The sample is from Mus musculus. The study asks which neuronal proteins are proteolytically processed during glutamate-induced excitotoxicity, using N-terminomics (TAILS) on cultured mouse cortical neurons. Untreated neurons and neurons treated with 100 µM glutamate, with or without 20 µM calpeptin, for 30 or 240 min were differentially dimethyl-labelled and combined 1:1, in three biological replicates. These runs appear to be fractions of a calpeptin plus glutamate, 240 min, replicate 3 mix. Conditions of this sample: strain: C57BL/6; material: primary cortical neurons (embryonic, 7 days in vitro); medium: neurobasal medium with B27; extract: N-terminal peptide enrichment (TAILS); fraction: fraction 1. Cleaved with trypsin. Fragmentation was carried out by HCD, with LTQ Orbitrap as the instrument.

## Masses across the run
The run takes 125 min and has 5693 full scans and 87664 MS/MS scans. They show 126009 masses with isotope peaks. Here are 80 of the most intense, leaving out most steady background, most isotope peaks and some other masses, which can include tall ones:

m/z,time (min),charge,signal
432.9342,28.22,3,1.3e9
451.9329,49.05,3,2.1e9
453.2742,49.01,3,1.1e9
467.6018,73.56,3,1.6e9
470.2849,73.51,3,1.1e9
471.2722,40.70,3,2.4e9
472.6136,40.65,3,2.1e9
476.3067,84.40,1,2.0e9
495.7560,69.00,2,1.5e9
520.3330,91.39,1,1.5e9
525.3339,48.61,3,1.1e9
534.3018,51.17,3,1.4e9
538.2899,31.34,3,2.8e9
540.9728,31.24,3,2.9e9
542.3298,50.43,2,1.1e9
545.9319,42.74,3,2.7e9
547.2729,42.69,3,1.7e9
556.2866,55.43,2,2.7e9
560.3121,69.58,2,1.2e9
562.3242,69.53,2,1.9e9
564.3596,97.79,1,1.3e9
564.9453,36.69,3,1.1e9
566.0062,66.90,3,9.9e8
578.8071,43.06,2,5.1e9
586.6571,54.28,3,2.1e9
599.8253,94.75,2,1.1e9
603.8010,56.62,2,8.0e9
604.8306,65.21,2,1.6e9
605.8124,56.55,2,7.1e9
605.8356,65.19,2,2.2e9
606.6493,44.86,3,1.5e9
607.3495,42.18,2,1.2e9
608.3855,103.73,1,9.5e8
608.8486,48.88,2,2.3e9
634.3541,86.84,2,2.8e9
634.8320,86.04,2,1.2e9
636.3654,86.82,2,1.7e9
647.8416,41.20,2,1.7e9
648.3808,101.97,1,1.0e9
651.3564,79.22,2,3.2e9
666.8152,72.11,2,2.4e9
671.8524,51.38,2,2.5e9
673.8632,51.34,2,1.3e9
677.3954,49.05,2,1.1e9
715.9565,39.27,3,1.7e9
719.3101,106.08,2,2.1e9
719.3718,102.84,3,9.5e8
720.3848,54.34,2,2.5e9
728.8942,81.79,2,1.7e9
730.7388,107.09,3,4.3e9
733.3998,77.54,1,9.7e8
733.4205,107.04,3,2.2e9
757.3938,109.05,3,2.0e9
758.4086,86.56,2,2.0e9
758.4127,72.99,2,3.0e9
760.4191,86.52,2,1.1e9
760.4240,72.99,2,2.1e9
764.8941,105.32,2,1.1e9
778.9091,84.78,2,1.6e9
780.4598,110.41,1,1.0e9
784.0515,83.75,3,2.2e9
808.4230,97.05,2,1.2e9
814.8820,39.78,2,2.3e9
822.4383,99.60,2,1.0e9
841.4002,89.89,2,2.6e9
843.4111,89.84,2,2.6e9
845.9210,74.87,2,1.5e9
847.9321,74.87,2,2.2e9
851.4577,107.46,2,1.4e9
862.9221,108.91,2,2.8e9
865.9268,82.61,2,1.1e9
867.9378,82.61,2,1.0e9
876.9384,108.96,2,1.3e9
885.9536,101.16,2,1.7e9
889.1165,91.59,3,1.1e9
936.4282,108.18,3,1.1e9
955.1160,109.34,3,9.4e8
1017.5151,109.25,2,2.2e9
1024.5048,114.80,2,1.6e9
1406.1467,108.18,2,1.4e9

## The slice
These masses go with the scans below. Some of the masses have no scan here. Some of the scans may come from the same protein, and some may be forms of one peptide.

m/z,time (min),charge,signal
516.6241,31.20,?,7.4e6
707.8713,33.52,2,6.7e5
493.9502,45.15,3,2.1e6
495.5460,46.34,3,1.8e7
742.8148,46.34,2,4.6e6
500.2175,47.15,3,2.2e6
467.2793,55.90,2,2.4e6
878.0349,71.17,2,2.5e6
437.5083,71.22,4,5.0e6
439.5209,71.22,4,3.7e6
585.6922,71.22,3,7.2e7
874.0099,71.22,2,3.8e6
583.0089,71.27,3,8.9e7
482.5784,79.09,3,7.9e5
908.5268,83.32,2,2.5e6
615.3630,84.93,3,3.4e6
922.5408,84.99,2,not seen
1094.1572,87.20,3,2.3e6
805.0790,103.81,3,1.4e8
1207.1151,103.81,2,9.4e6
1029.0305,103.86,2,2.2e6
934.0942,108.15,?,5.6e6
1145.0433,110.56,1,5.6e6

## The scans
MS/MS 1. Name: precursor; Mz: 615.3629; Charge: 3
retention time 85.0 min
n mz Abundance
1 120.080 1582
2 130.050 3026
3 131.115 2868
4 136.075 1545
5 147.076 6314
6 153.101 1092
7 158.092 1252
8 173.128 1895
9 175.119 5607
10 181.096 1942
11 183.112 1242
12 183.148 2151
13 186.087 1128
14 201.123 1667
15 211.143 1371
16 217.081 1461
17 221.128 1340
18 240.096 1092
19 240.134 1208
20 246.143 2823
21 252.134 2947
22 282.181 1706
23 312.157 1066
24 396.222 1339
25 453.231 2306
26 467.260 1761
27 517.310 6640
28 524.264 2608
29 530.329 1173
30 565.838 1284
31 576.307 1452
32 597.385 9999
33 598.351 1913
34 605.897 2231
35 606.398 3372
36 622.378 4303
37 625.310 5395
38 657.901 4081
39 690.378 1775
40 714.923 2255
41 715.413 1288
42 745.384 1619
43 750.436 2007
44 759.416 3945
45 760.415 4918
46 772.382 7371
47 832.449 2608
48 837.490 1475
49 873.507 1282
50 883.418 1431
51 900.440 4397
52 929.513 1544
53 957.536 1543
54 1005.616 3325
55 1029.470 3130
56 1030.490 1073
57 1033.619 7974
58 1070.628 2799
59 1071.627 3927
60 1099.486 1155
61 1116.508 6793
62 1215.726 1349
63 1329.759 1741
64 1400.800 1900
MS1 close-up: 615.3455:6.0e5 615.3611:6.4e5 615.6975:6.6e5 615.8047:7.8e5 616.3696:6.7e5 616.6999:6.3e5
Proposed peptide: (+28.03)-ATLAQRPAPVPLANAVVQ (confidence 0.90)
Peaks accounted for: b10 1033.619 | b10++ 517.310 | y1 147.076 | b12++ 622.378 | b13++ 657.901 | a10 1005.616 | y1-NH3 130.050 | y2 246.143 | b14++ 714.923 | b15++ 750.436 | a2 173.128 | internal PLANA 467.260 | internal PLA 282.181 | b2 201.123 | b8 837.490 | internal PLAN 396.222 | b11++ 565.838 | b2-H2O 183.112

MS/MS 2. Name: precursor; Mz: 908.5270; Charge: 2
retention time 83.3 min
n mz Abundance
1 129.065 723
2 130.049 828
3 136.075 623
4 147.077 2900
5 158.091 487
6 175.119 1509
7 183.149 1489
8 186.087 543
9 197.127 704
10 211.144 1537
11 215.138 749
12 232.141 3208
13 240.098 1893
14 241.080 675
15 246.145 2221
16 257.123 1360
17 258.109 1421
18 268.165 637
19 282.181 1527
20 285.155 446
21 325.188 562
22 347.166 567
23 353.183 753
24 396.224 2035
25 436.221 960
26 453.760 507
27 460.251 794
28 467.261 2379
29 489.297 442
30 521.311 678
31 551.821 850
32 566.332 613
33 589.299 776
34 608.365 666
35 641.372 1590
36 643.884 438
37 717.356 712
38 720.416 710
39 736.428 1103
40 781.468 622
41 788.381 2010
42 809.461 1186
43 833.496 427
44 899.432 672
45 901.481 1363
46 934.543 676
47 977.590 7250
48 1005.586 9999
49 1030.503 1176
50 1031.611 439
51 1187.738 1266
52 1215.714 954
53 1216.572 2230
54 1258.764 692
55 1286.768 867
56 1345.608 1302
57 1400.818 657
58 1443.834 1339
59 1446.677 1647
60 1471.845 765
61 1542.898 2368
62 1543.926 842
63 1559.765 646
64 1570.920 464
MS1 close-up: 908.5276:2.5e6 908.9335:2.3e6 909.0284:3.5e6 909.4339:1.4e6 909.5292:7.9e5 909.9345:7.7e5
Relative to scan 1, the neutral mass is about 28.03 Da lighter. The peaks in common include that scan's y1 and y2. Shifted by that mass, divided by the ion's charge: that scan's b8 to 809.461, b10 to 1005.586, b11++ to 551.821, b12++ to 608.365, b13++ to 643.884.
Proposed peptide: ATLAQRPAPVPLANAVVQ (confidence 0.99)
Peaks accounted for: b10 1005.586 | a10 977.590 | y1 147.077 | b5-H2O 467.261 | y2 246.145 | internal PLAN 396.224 | b6 641.372 | internal PLA 282.181 | internal ANA 257.123 | b8 809.461 | b15++ 736.428 | b12 1215.714 | b13 1286.768 | b11++ 551.821 | y1-NH3 130.049 | b15 1471.845 | y1-H2O 129.065 | b7-H2O 720.416 | a13 1258.764 | b12++ 608.365 | b14 1400.818 | b3-H2O 268.165 | a8 781.468 | internal PLANAV 566.332 | b9++ 453.760 | b16 1570.920 | internal NAV 285.155 | b13++ 643.884
Probably mixed in: EQLTEGEEIAQEIDGR, charge 2, m/z 908.93; its peaks: y1 175.119 | y2 232.141 | b2 258.109 | y3 347.166 | y4 460.251 | y5 589.299 | y6 717.356 | y8 901.481 | y13 1446.677 | y14 1559.765

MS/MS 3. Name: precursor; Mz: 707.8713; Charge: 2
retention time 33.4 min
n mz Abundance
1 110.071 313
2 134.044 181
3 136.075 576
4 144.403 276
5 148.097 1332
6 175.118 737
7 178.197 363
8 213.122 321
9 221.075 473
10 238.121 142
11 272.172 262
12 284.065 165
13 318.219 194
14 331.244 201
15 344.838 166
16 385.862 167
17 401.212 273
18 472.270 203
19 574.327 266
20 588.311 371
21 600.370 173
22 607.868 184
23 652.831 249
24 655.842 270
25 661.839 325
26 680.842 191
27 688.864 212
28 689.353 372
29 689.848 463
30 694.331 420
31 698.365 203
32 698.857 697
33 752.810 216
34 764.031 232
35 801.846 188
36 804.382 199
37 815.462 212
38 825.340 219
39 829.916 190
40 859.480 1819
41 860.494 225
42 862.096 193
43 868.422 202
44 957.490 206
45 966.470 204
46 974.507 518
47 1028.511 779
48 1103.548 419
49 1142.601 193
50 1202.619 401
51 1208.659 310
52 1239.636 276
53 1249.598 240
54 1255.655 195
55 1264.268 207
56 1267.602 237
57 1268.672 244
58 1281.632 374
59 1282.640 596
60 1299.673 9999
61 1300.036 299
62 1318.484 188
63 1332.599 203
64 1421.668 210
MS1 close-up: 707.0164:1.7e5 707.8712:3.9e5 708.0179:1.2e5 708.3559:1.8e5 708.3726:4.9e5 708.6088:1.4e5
Proposed peptide: (+28.03)-SPVEDVC(+57.02)TAK(+28.03)PR (confidence 0.90)
Peaks accounted for: y11 1299.673 | y7 859.480 | y1 175.118 | precursor-H2O++ 698.857 | y11-NH3 1282.640 | y8 974.507 | y9 1103.548 | y10 1202.619 | b2 213.122 | y2 272.172 | y8-NH3 957.490

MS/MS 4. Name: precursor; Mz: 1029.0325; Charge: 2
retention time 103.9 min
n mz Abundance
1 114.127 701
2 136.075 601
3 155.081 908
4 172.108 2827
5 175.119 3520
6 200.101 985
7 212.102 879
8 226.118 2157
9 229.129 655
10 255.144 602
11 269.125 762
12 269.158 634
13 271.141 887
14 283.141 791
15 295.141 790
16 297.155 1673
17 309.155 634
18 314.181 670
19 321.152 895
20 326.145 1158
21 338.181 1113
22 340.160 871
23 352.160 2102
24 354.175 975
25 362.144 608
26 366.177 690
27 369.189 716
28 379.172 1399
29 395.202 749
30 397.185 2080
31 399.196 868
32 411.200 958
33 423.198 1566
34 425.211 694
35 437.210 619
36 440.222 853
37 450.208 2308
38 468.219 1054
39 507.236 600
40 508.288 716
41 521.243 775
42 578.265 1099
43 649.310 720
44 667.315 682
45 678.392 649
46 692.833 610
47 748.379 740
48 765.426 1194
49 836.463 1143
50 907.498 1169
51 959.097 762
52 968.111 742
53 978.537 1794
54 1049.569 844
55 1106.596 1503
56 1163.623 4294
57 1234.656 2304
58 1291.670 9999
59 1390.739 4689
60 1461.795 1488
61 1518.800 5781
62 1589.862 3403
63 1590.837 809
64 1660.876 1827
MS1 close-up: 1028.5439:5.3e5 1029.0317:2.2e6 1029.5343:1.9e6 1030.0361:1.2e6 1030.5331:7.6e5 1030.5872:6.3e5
Proposed peptide: GGGPGAAAGAVGAGGAAAASGLAVYR (confidence 0.99)
Peaks accounted for: y15 1291.670 | y18 1518.800 | y16 1390.739 | y13 1163.623 | y1 175.119 | y19 1589.862 | b7-H2O 450.208 | y14 1234.656 | internal PGA 226.118 | b6 397.185 | y20 1660.876 | y10 978.537 | internal PGAA 297.155 | y12 1106.596 | y17 1461.795 | b6-H2O 379.172 | y7 765.426 | y9 907.498 | b5 326.145 | y8 836.463 | y2 338.181 | b9-H2O 578.265 | b7 468.219 | internal GAA 200.101 | internal GP 155.081 | y2-NH3 321.152 | internal GAAA 271.141 | internal GGP 212.102 | a7 440.222 | y11 1049.569 | internal GPGA 283.141 | b8-H2O 521.243 | b4 269.125 | b11-H2O 748.379 | b10-H2O 649.310 | y4 508.288 | a6 369.189 | internal PGAAAG 425.211 | b10 667.315 | y6 678.392 | Y immonium 136.075

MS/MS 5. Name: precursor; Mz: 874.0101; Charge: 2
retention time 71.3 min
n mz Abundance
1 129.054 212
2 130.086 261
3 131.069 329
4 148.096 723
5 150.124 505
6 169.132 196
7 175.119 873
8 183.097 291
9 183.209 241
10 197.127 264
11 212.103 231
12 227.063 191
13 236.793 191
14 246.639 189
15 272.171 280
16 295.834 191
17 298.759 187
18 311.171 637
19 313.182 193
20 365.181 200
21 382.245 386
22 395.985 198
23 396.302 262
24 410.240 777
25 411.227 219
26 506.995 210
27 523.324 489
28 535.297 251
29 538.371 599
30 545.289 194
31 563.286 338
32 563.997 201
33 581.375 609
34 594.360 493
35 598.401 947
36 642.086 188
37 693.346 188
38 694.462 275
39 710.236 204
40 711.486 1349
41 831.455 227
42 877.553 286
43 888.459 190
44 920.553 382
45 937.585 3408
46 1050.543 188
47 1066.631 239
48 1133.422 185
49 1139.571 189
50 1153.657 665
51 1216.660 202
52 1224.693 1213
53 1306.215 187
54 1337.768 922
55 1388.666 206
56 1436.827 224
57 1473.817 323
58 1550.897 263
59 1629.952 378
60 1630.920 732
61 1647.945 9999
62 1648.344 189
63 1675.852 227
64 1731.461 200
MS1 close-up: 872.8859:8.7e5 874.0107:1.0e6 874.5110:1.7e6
Proposed peptide: (+28.03)-APNVLASEPEIPK(+28.03)GIR (confidence 0.90)
Peaks accounted for: y15 1647.945 | y8 937.585 | y6 711.486 | y11 1224.693 | y5 598.401 | y12 1337.768 | y1 175.119 | b4 410.240 | y15-NH3 1630.920 | y10 1153.657 | b3 311.171 | y5-NH3 581.375 | b6 594.360 | b5 523.324 | a4 382.245 | y8-NH3 920.553 | y15-H2O 1629.952 | y6-NH3 694.462 | b2 197.127 | y14 1550.897 | y9 1066.631 | internal PN 212.103 | y13 1436.827 | a2 169.132

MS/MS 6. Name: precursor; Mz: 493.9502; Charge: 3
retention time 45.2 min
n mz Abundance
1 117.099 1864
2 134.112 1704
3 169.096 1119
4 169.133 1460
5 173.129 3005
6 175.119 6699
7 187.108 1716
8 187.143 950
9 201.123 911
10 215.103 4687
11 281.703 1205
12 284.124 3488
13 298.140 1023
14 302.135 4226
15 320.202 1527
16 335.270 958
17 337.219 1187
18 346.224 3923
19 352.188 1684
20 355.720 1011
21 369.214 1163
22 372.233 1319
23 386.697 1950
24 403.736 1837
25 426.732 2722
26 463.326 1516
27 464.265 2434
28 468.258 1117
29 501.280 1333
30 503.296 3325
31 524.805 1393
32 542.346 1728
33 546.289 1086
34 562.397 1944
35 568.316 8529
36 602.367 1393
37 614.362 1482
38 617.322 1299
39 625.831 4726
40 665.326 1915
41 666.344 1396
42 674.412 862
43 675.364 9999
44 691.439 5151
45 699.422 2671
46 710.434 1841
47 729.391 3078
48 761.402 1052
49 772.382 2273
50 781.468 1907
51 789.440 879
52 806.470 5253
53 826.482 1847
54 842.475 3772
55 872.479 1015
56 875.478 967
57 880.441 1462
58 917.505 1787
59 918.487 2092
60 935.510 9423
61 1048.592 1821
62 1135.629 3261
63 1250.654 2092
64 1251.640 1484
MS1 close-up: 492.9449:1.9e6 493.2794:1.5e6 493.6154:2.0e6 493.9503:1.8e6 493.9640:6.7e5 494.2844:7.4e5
Proposed peptide: none found

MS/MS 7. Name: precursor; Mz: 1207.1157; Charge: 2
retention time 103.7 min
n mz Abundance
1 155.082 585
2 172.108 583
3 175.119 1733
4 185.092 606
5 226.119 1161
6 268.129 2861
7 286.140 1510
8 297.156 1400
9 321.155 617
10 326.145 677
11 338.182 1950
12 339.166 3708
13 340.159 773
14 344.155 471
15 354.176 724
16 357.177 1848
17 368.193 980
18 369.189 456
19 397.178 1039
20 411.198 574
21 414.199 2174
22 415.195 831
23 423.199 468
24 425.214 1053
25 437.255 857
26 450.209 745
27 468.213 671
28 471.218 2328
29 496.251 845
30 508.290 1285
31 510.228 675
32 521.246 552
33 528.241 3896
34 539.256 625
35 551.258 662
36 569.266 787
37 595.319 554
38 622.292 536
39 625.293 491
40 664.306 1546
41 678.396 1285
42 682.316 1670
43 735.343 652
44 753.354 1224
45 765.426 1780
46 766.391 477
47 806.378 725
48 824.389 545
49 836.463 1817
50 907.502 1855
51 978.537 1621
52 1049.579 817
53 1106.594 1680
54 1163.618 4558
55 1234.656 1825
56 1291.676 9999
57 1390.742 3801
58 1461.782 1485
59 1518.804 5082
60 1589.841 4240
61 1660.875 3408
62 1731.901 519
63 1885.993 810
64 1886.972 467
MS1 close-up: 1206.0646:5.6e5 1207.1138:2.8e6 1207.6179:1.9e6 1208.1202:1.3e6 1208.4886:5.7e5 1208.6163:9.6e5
Against scan 4, this peptide measures about 356.17 Da heavier. Recurring here: scan 4's y13, y14, y15, y16, y17, y18, y19 and y20. Shifted by that mass: scan 4's b4 to 625.293 (b8 here), b5 to 682.316 (b9 here), b6 to 753.354 (b10 here), b7 to 824.389 (b11 here).
Proposed peptide: (+42.01)-AATAGGGPGAAAGAVGAGGAAAASGLAVYR (confidence 0.99)
Peaks accounted for: y15 1291.676 | y18 1518.804 | y13 1163.618 | y19 1589.841 | b7 528.241 | y16 1390.742 | b4-H2O 339.166 | y20 1660.875 | b3-H2O 268.129 | b6 471.218 | b5 414.199 | y2 338.182 | y9 907.502 | b4 357.177 | y14 1234.656 | y8 836.463 | y7 765.426 | y1 175.119 | y12 1106.594 | b9 682.316 | y10 978.537 | b9-H2O 664.306 | b3 286.140 | y17 1461.782 | internal PGAA 297.156 | y4 508.290 | y6 678.396 | b10 753.354 | internal PGA 226.119 | internal PGAAAG 425.214 | internal PGAAA 368.193 | y3 437.255 | y11 1049.579 | y23 1885.993 | b11-H2O 806.378 | b7-H2O 510.228 | b10-H2O 735.343 | y2-NH3 321.155 | b2 185.092 | internal GP 155.082 | b11 824.389 | y21 1731.901 | b8 625.293

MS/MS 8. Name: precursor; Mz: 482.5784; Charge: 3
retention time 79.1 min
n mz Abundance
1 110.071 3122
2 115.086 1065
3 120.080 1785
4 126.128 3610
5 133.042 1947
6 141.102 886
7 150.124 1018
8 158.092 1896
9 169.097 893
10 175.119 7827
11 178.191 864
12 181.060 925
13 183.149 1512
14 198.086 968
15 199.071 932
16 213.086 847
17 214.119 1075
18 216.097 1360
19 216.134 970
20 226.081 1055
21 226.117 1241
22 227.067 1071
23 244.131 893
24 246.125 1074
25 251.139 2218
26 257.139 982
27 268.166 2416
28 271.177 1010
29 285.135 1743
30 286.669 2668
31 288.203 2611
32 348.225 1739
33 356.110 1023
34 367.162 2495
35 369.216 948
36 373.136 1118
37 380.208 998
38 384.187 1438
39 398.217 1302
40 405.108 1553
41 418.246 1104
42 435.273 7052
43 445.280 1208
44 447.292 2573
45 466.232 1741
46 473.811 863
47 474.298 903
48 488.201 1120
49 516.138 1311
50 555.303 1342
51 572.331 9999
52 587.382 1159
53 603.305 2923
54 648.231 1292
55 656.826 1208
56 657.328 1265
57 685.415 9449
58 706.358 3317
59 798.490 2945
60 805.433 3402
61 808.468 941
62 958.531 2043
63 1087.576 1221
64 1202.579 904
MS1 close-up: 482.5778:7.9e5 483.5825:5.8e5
Proposed peptide: no reliable match

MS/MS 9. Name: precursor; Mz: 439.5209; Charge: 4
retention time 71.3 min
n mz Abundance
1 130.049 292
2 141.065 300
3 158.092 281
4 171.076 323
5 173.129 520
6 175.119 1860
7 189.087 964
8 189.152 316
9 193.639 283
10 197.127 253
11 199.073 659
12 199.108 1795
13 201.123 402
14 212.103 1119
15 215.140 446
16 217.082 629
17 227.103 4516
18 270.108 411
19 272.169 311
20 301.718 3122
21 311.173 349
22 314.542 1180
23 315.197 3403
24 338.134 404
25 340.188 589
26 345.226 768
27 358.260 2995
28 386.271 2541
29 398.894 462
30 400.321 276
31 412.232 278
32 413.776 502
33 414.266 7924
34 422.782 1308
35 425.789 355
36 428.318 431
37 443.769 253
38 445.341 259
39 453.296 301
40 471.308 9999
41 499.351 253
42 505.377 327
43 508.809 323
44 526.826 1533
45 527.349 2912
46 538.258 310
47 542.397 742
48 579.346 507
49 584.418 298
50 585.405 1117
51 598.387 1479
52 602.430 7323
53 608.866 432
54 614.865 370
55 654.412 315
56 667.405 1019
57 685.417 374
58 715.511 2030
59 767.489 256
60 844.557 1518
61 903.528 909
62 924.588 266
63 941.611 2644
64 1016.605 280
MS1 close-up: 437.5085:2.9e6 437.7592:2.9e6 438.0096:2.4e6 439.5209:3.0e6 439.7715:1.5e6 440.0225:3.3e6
Proposed peptide: (+32.06)-APNVLASEPEIPK(+32.06)GIR (confidence 0.90)
Peaks accounted for: y8++ 471.308 | b4 414.266 | y5 602.430 | internal EP 227.103 | b3 315.197 | y5++ 301.718 | y6++ 358.260 | b5 527.349 | y8 941.611 | a4 386.271 | y6 715.511 | y1 175.119 | internal EP-CO 199.108 | y9-H2O++ 526.826 | y7 844.557 | b6 598.387 | y7++ 422.782 | y8+++ 314.542 | internal PN 212.103 | y5-NH3 585.405 | b7-H2O 667.405 | internal SE-CO 189.087 | y3 345.226 | internal SE-H2O 199.073 | internal SE 217.082 | internal PEI 340.188 | y10++ 579.346 | y7-H2O++ 413.776 | internal IPK(+32.06)G 428.318 | b7 685.417 | y11++ 614.865 | internal PNV 311.173 | y4 505.377 | internal PEIPK(+32.06)G 654.412 | y1-NH3 158.092 | y8-NH3 924.588 | a5 499.351

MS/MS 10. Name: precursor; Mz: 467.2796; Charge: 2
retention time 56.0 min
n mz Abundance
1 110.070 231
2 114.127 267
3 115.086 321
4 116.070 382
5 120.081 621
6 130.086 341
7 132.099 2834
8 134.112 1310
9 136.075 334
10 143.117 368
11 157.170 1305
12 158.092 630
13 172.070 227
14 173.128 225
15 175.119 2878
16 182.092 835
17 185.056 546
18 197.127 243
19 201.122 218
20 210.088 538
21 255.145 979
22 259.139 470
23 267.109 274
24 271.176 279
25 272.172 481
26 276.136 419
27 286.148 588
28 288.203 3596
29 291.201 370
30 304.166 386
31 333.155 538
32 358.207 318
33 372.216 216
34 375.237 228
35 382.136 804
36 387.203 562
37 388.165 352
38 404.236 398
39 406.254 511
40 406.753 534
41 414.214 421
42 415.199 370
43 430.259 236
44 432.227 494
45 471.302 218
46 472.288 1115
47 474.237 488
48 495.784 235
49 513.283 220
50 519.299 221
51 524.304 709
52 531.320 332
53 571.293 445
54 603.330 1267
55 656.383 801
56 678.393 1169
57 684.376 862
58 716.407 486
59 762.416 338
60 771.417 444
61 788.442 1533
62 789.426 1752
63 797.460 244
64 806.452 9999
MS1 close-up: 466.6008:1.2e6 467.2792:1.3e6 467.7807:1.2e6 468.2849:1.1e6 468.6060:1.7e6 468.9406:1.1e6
Proposed peptide: (+28.03)-VQFGVVTR (confidence 0.90)
Peaks accounted for: y7 806.452 | y1 175.119 | y7-NH3 789.426 | y7-H2O 788.442 | y6 678.393 | y1-NH3 158.092 | F immonium 120.081 | internal QFG 333.155 | internal QFGV 432.227 | y2-NH3 259.139 | internal FGV 304.166 | y5 531.320 | y3-NH3 358.207 | y3 375.237

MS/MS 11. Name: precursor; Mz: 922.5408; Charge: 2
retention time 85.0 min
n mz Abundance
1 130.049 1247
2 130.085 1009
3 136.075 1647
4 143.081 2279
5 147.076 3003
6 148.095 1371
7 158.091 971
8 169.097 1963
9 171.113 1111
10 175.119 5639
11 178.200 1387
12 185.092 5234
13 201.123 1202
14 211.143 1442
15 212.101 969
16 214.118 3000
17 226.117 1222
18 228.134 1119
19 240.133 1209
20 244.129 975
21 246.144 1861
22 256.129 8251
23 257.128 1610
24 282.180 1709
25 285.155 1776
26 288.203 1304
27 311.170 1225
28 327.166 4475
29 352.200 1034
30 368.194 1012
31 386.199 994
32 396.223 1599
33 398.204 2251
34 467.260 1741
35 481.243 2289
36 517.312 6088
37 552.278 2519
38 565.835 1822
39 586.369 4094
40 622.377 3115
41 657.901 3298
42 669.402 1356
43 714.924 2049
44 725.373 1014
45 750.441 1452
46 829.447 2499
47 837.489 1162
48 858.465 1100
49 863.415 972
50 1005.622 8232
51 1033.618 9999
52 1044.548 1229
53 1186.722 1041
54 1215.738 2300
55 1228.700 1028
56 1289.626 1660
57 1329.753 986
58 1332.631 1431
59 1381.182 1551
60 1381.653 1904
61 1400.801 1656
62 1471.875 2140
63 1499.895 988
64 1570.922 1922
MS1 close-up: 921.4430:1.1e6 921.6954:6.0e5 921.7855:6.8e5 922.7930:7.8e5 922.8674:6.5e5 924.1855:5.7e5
The same neutral mass as scan 1, at another charge and at about the same time. Recurring here: scan 1's b10++, b11++, b12++, b13++, b14++, b15++, y1 and y2.
Proposed peptide: (+28.03)-ATLAQRPAPVPLANAVVQ (confidence 0.90)
Peaks accounted for: b10 1033.618 | a10 1005.622 | b10++ 517.312 | b13++ 657.901 | b12++ 622.377 | y1 147.076 | a15 1471.875 | b14++ 714.924 | y2 246.144 | b11++ 565.835 | internal NAV 285.155 | internal PLANA 467.260 | internal PLA 282.180 | internal PLAN 396.223 | b15++ 750.441 | b6 669.402 | y1-NH3 130.049 | b2 201.123 | b8 837.489 | y2-H2O 228.134 | b15 1499.895

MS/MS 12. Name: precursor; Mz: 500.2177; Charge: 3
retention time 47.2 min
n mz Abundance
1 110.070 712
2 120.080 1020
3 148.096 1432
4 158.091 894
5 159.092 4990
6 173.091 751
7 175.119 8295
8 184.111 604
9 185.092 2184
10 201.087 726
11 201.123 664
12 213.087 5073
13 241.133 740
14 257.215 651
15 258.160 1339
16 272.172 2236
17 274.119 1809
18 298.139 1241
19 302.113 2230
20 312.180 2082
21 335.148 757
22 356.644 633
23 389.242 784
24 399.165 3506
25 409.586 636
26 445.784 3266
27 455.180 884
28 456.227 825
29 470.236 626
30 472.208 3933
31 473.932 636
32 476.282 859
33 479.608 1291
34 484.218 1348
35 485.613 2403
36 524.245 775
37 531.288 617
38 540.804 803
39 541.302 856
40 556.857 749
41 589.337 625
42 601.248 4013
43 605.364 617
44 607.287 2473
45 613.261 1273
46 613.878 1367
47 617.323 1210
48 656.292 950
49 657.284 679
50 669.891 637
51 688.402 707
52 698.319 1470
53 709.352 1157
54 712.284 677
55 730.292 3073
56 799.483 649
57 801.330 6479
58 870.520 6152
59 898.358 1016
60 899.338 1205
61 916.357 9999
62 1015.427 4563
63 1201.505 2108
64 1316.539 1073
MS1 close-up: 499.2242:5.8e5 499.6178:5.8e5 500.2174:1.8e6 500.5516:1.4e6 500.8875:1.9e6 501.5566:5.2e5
Proposed peptide: none found

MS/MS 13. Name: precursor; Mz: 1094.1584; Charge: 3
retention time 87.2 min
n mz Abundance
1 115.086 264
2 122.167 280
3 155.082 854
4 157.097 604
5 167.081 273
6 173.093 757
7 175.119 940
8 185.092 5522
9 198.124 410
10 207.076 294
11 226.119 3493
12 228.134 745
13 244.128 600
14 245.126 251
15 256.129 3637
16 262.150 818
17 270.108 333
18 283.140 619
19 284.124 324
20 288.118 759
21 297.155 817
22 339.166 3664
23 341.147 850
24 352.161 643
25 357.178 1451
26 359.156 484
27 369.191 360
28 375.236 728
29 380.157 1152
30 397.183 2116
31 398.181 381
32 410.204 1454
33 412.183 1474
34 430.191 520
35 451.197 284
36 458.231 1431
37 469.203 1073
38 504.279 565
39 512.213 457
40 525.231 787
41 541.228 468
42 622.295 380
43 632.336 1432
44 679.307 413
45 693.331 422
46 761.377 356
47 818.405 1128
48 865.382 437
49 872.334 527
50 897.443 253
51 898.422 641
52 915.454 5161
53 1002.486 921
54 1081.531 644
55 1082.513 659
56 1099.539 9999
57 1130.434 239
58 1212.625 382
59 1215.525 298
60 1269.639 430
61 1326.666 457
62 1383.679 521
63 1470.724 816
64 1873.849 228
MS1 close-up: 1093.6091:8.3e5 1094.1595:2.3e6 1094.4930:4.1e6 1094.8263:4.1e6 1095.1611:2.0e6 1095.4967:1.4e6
Proposed peptide: (+42.01)-AAATADPGAGNPQAGDSSGGDSGGGLPSPGEQELSR (confidence 0.99)
Peaks accounted for: y10 1099.539 | b2 185.092 | y8 915.454 | b4-H2O 339.166 | b3 256.129 | internal PQ 226.119 | internal GNPQ 397.183 | internal PGEQ 412.183 | b5-H2O 410.204 | b4 357.178 | y5 632.336 | y8++ 458.231 | y7 818.405 | internal PQAGD 469.203 | y1 175.119 | y9 1002.486 | internal PG 155.082 | internal ADPG 341.147 | y2 262.150 | internal PQA 297.155 | y15 1470.724 | b6-H2O 525.231 | internal TAD 288.118 | internal AT 173.093 | a3 228.134 | y3 375.236 | y10-NH3 1082.513 | y10-H2O 1081.531 | y8-NH3 898.422 | internal PGAG 283.140 | a2 157.097 | y4-NH3++ 244.128 | y4 504.279 | y14 1383.679 | internal ATAD 359.156 | internal PGEQE 541.228 | y13 1326.666 | y12 1269.639 | b8-H2O 679.307 | internal PQ-CO 198.124 | y11 1212.625 | y6 761.377 | internal DPG 270.108 | internal ADP 284.124 | b2-H2O 167.081 | y8-H2O 897.443 | y2-NH3 245.126 | y20 1873.849

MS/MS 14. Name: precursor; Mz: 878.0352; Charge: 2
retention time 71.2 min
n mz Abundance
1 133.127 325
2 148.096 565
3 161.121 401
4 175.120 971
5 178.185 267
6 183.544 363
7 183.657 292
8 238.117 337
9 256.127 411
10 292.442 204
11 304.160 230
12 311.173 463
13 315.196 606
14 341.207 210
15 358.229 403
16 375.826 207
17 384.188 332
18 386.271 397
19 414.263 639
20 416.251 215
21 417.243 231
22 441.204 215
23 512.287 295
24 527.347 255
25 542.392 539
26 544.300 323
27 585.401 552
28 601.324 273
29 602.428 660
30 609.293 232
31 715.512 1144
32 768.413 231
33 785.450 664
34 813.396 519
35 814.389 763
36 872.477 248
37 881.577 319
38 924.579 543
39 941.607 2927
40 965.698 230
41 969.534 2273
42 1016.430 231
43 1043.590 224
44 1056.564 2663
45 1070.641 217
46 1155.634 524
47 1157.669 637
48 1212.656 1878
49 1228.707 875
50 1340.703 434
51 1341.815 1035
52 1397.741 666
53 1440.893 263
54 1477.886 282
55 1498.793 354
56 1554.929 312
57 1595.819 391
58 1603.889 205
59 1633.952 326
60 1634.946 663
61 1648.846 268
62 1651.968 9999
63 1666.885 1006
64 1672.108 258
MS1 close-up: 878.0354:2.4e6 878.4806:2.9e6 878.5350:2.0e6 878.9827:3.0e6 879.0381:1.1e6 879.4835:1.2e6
Same neutral mass as scan 9, at another charge and at about the same time. Shared peaks include that scan's b3, b4, b5, y1, y5, y6 and y8.
Proposed peptide: (+32.06)-APNVLASEPEIPK(+32.06)GIR (confidence 0.90)
Peaks accounted for: y15 1651.968 | y8 941.607 | y6 715.512 | y12 1341.815 | y1 175.120 | y11 1228.707 | y15-NH3 1634.946 | y5 602.428 | b4 414.263 | y10 1157.669 | b3 315.196 | y5-NH3 585.401 | y8-NH3 924.579 | internal PNV 311.173 | a4 386.271 | y15-H2O 1633.952 | y14 1554.929 | y13 1440.893 | b5 527.347 | y9 1070.641

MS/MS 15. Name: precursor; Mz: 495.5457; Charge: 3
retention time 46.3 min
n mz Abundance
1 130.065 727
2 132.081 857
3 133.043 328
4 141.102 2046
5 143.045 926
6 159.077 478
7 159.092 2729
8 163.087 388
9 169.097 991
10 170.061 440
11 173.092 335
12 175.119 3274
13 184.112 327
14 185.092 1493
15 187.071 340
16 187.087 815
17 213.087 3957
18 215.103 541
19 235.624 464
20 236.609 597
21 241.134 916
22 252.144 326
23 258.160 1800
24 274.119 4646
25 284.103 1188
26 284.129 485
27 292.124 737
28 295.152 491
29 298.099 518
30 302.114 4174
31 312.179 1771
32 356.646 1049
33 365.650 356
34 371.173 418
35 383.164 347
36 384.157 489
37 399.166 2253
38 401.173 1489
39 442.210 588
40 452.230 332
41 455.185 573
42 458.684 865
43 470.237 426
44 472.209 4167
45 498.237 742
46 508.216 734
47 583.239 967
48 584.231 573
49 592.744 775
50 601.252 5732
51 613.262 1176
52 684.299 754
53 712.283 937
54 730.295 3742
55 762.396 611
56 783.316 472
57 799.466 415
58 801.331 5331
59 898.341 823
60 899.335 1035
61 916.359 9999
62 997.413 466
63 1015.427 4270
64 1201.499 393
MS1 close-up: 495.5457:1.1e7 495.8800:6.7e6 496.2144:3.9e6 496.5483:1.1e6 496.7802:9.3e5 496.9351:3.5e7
Proposed peptide: APDWVDAEEC(+57.02)HR (confidence 0.99)
Peaks accounted for: y7 916.359 | y4 601.252 | y6 801.331 | internal DW-CO 274.119 | y8 1015.427 | internal DW 302.114 | y3 472.209 | internal PD 213.087 | y5 730.295 | y1 175.119 | W immonium 159.092 | internal PDW 399.166 | a2 141.102 | y2 312.179 | internal PD-CO 185.092 | y6++ 401.173 | internal PDWVD 613.262 | y5-H2O++ 356.646 | y7-NH3 899.335 | b2 169.097 | y4-H2O 583.239 | y5-H2O 712.283 | y7++ 458.684 | y7-H2O 898.341 | y9-NH3++ 592.744 | b6 684.299 | internal PDWV 498.237 | y4-H2O++ 292.124 | y8++ 508.216 | y3++ 236.609 | y3-NH3 455.185 | y4-NH3 584.231 | internal VD 215.103 | internal C(+57.02)H 298.099 | y2-NH3 295.152 | internal DA-CO 159.077 | y6-H2O 783.316 | y8-H2O 997.413 | y9 1201.499 | y5++ 365.650 | internal DA 187.071 | C(cam) immonium 133.043

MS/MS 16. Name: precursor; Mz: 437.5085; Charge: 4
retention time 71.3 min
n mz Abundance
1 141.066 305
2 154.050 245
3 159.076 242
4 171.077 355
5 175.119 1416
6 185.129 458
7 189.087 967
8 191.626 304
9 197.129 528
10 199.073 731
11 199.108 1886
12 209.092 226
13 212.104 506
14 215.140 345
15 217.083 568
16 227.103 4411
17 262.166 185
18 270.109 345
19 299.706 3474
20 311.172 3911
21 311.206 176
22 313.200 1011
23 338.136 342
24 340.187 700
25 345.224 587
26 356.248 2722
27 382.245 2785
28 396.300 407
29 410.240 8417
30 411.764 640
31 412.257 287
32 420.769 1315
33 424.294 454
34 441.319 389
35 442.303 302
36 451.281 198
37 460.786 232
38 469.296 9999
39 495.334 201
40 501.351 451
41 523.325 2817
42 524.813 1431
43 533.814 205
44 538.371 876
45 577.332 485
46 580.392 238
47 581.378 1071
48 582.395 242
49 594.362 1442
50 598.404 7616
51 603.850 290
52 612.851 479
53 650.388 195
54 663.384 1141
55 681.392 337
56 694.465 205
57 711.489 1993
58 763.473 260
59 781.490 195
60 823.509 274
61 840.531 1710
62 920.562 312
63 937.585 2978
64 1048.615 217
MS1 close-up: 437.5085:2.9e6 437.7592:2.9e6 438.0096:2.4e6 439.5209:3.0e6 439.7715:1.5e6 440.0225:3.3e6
The same neutral mass as scan 5, at another charge and at about the same time. Recurring here: scan 5's b3, b4, b5, b6, y1, y5, y6 and y8.
Proposed peptide: (+28.03)-APNVLASEPEIPK(+28.03)GIR (confidence 0.90)
Peaks accounted for: y8++ 469.296 | b4 410.240 | y5 598.404 | internal EP 227.103 | b3 311.172 | y5++ 299.706 | y8 937.585 | b5 523.325 | a4 382.245 | y6++ 356.248 | y6 711.489 | internal EP-CO 199.108 | y7 840.531 | b6 594.362 | y9-H2O++ 524.813 | y1 175.119 | y7++ 420.769 | b7-H2O 663.384 | y5-NH3 581.378 | y8+++ 313.200 | internal SE-CO 189.087 | internal SE-H2O 199.073 | internal PEI 340.187 | y7-H2O++ 411.764 | y3 345.224 | internal SE 217.083 | b2 197.129 | internal PN 212.104 | y10++ 577.332 | y11++ 612.851 | internal LA 185.129 | internal IPK(+28.03)G 424.294 | y4 501.351 | b7 681.392 | y8-NH3 920.562 | internal AS-H2O 141.066 | y11-H2O++ 603.850 | y7-NH3++ 412.257 | y7-NH3 823.509 | internal AS 159.076 | y8-NH3++ 460.786 | internal EP-H2O 209.092 | y9-H2O 1048.615 | y6-NH3 694.465 | y9++ 533.814 | internal PEIPK(+28.03)G 650.388 | internal PK(+28.03)G 311.206

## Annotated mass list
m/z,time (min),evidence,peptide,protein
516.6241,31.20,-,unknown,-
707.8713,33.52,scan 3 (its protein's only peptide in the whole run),(+28.03)-SPVEDVC(+57.02)TAK(+28.03)PR,"SERPINC1 of Bos taurus, a contaminant (rests on one peptide)"
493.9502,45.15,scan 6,unknown,-
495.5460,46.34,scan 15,APDWVDAEEC(+57.02)HR,Hgs
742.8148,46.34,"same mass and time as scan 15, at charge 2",APDWVDAEEC(+57.02)HR,Hgs
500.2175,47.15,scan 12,unknown,-
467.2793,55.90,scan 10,(+28.03)-VQFGVVTR,Hgs
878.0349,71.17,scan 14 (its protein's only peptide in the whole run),(+32.06)-APNVLASEPEIPK(+32.06)GIR,Ak2 (rests on one peptide)
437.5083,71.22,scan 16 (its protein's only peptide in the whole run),(+28.03)-APNVLASEPEIPK(+28.03)GIR,Ak2 (rests on one peptide)
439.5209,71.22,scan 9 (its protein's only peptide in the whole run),(+32.06)-APNVLASEPEIPK(+32.06)GIR,Ak2 (rests on one peptide)
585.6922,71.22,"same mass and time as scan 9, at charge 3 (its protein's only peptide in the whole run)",(+32.06)-APNVLASEPEIPK(+32.06)GIR,Ak2 (rests on one peptide)
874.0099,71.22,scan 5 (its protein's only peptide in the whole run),(+28.03)-APNVLASEPEIPK(+28.03)GIR,Ak2 (rests on one peptide)
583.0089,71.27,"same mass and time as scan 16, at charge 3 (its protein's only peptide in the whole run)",(+28.03)-APNVLASEPEIPK(+28.03)GIR,Ak2 (rests on one peptide)
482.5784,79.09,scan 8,unknown,-
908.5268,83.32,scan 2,ATLAQRPAPVPLANAVVQ,Myg1
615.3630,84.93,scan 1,(+28.03)-ATLAQRPAPVPLANAVVQ,Myg1
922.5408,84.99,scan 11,(+28.03)-ATLAQRPAPVPLANAVVQ,Myg1
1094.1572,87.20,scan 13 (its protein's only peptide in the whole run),(+42.01)-AAATADPGAGNPQAGDSSGGDSGGGLPSPGEQELSR,Ranbp10 (rests on one peptide)
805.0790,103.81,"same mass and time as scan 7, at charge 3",(+42.01)-AATAGGGPGAAAGAVGAGGAAAASGLAVYR,Smarcc1
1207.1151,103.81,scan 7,(+42.01)-AATAGGGPGAAAGAVGAGGAAAASGLAVYR,Smarcc1
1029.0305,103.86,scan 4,GGGPGAAAGAVGAGGAAAASGLAVYR,Smarcc1
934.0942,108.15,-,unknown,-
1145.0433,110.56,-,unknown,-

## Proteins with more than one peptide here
- Scans 4 and 7: 2 peptides of SWI/SNF complex subunit SMARCC1 (Smarcc1, P97496). These scans cover residues 2-31 of its 1104 residues.
- Scans 10 and 15: 2 peptides of Hepatocyte growth factor-regulated tyrosine kinase substrate (Hgs, Q99LI8). These scans cover residues 157-168 and 171-178 of its 775 residues.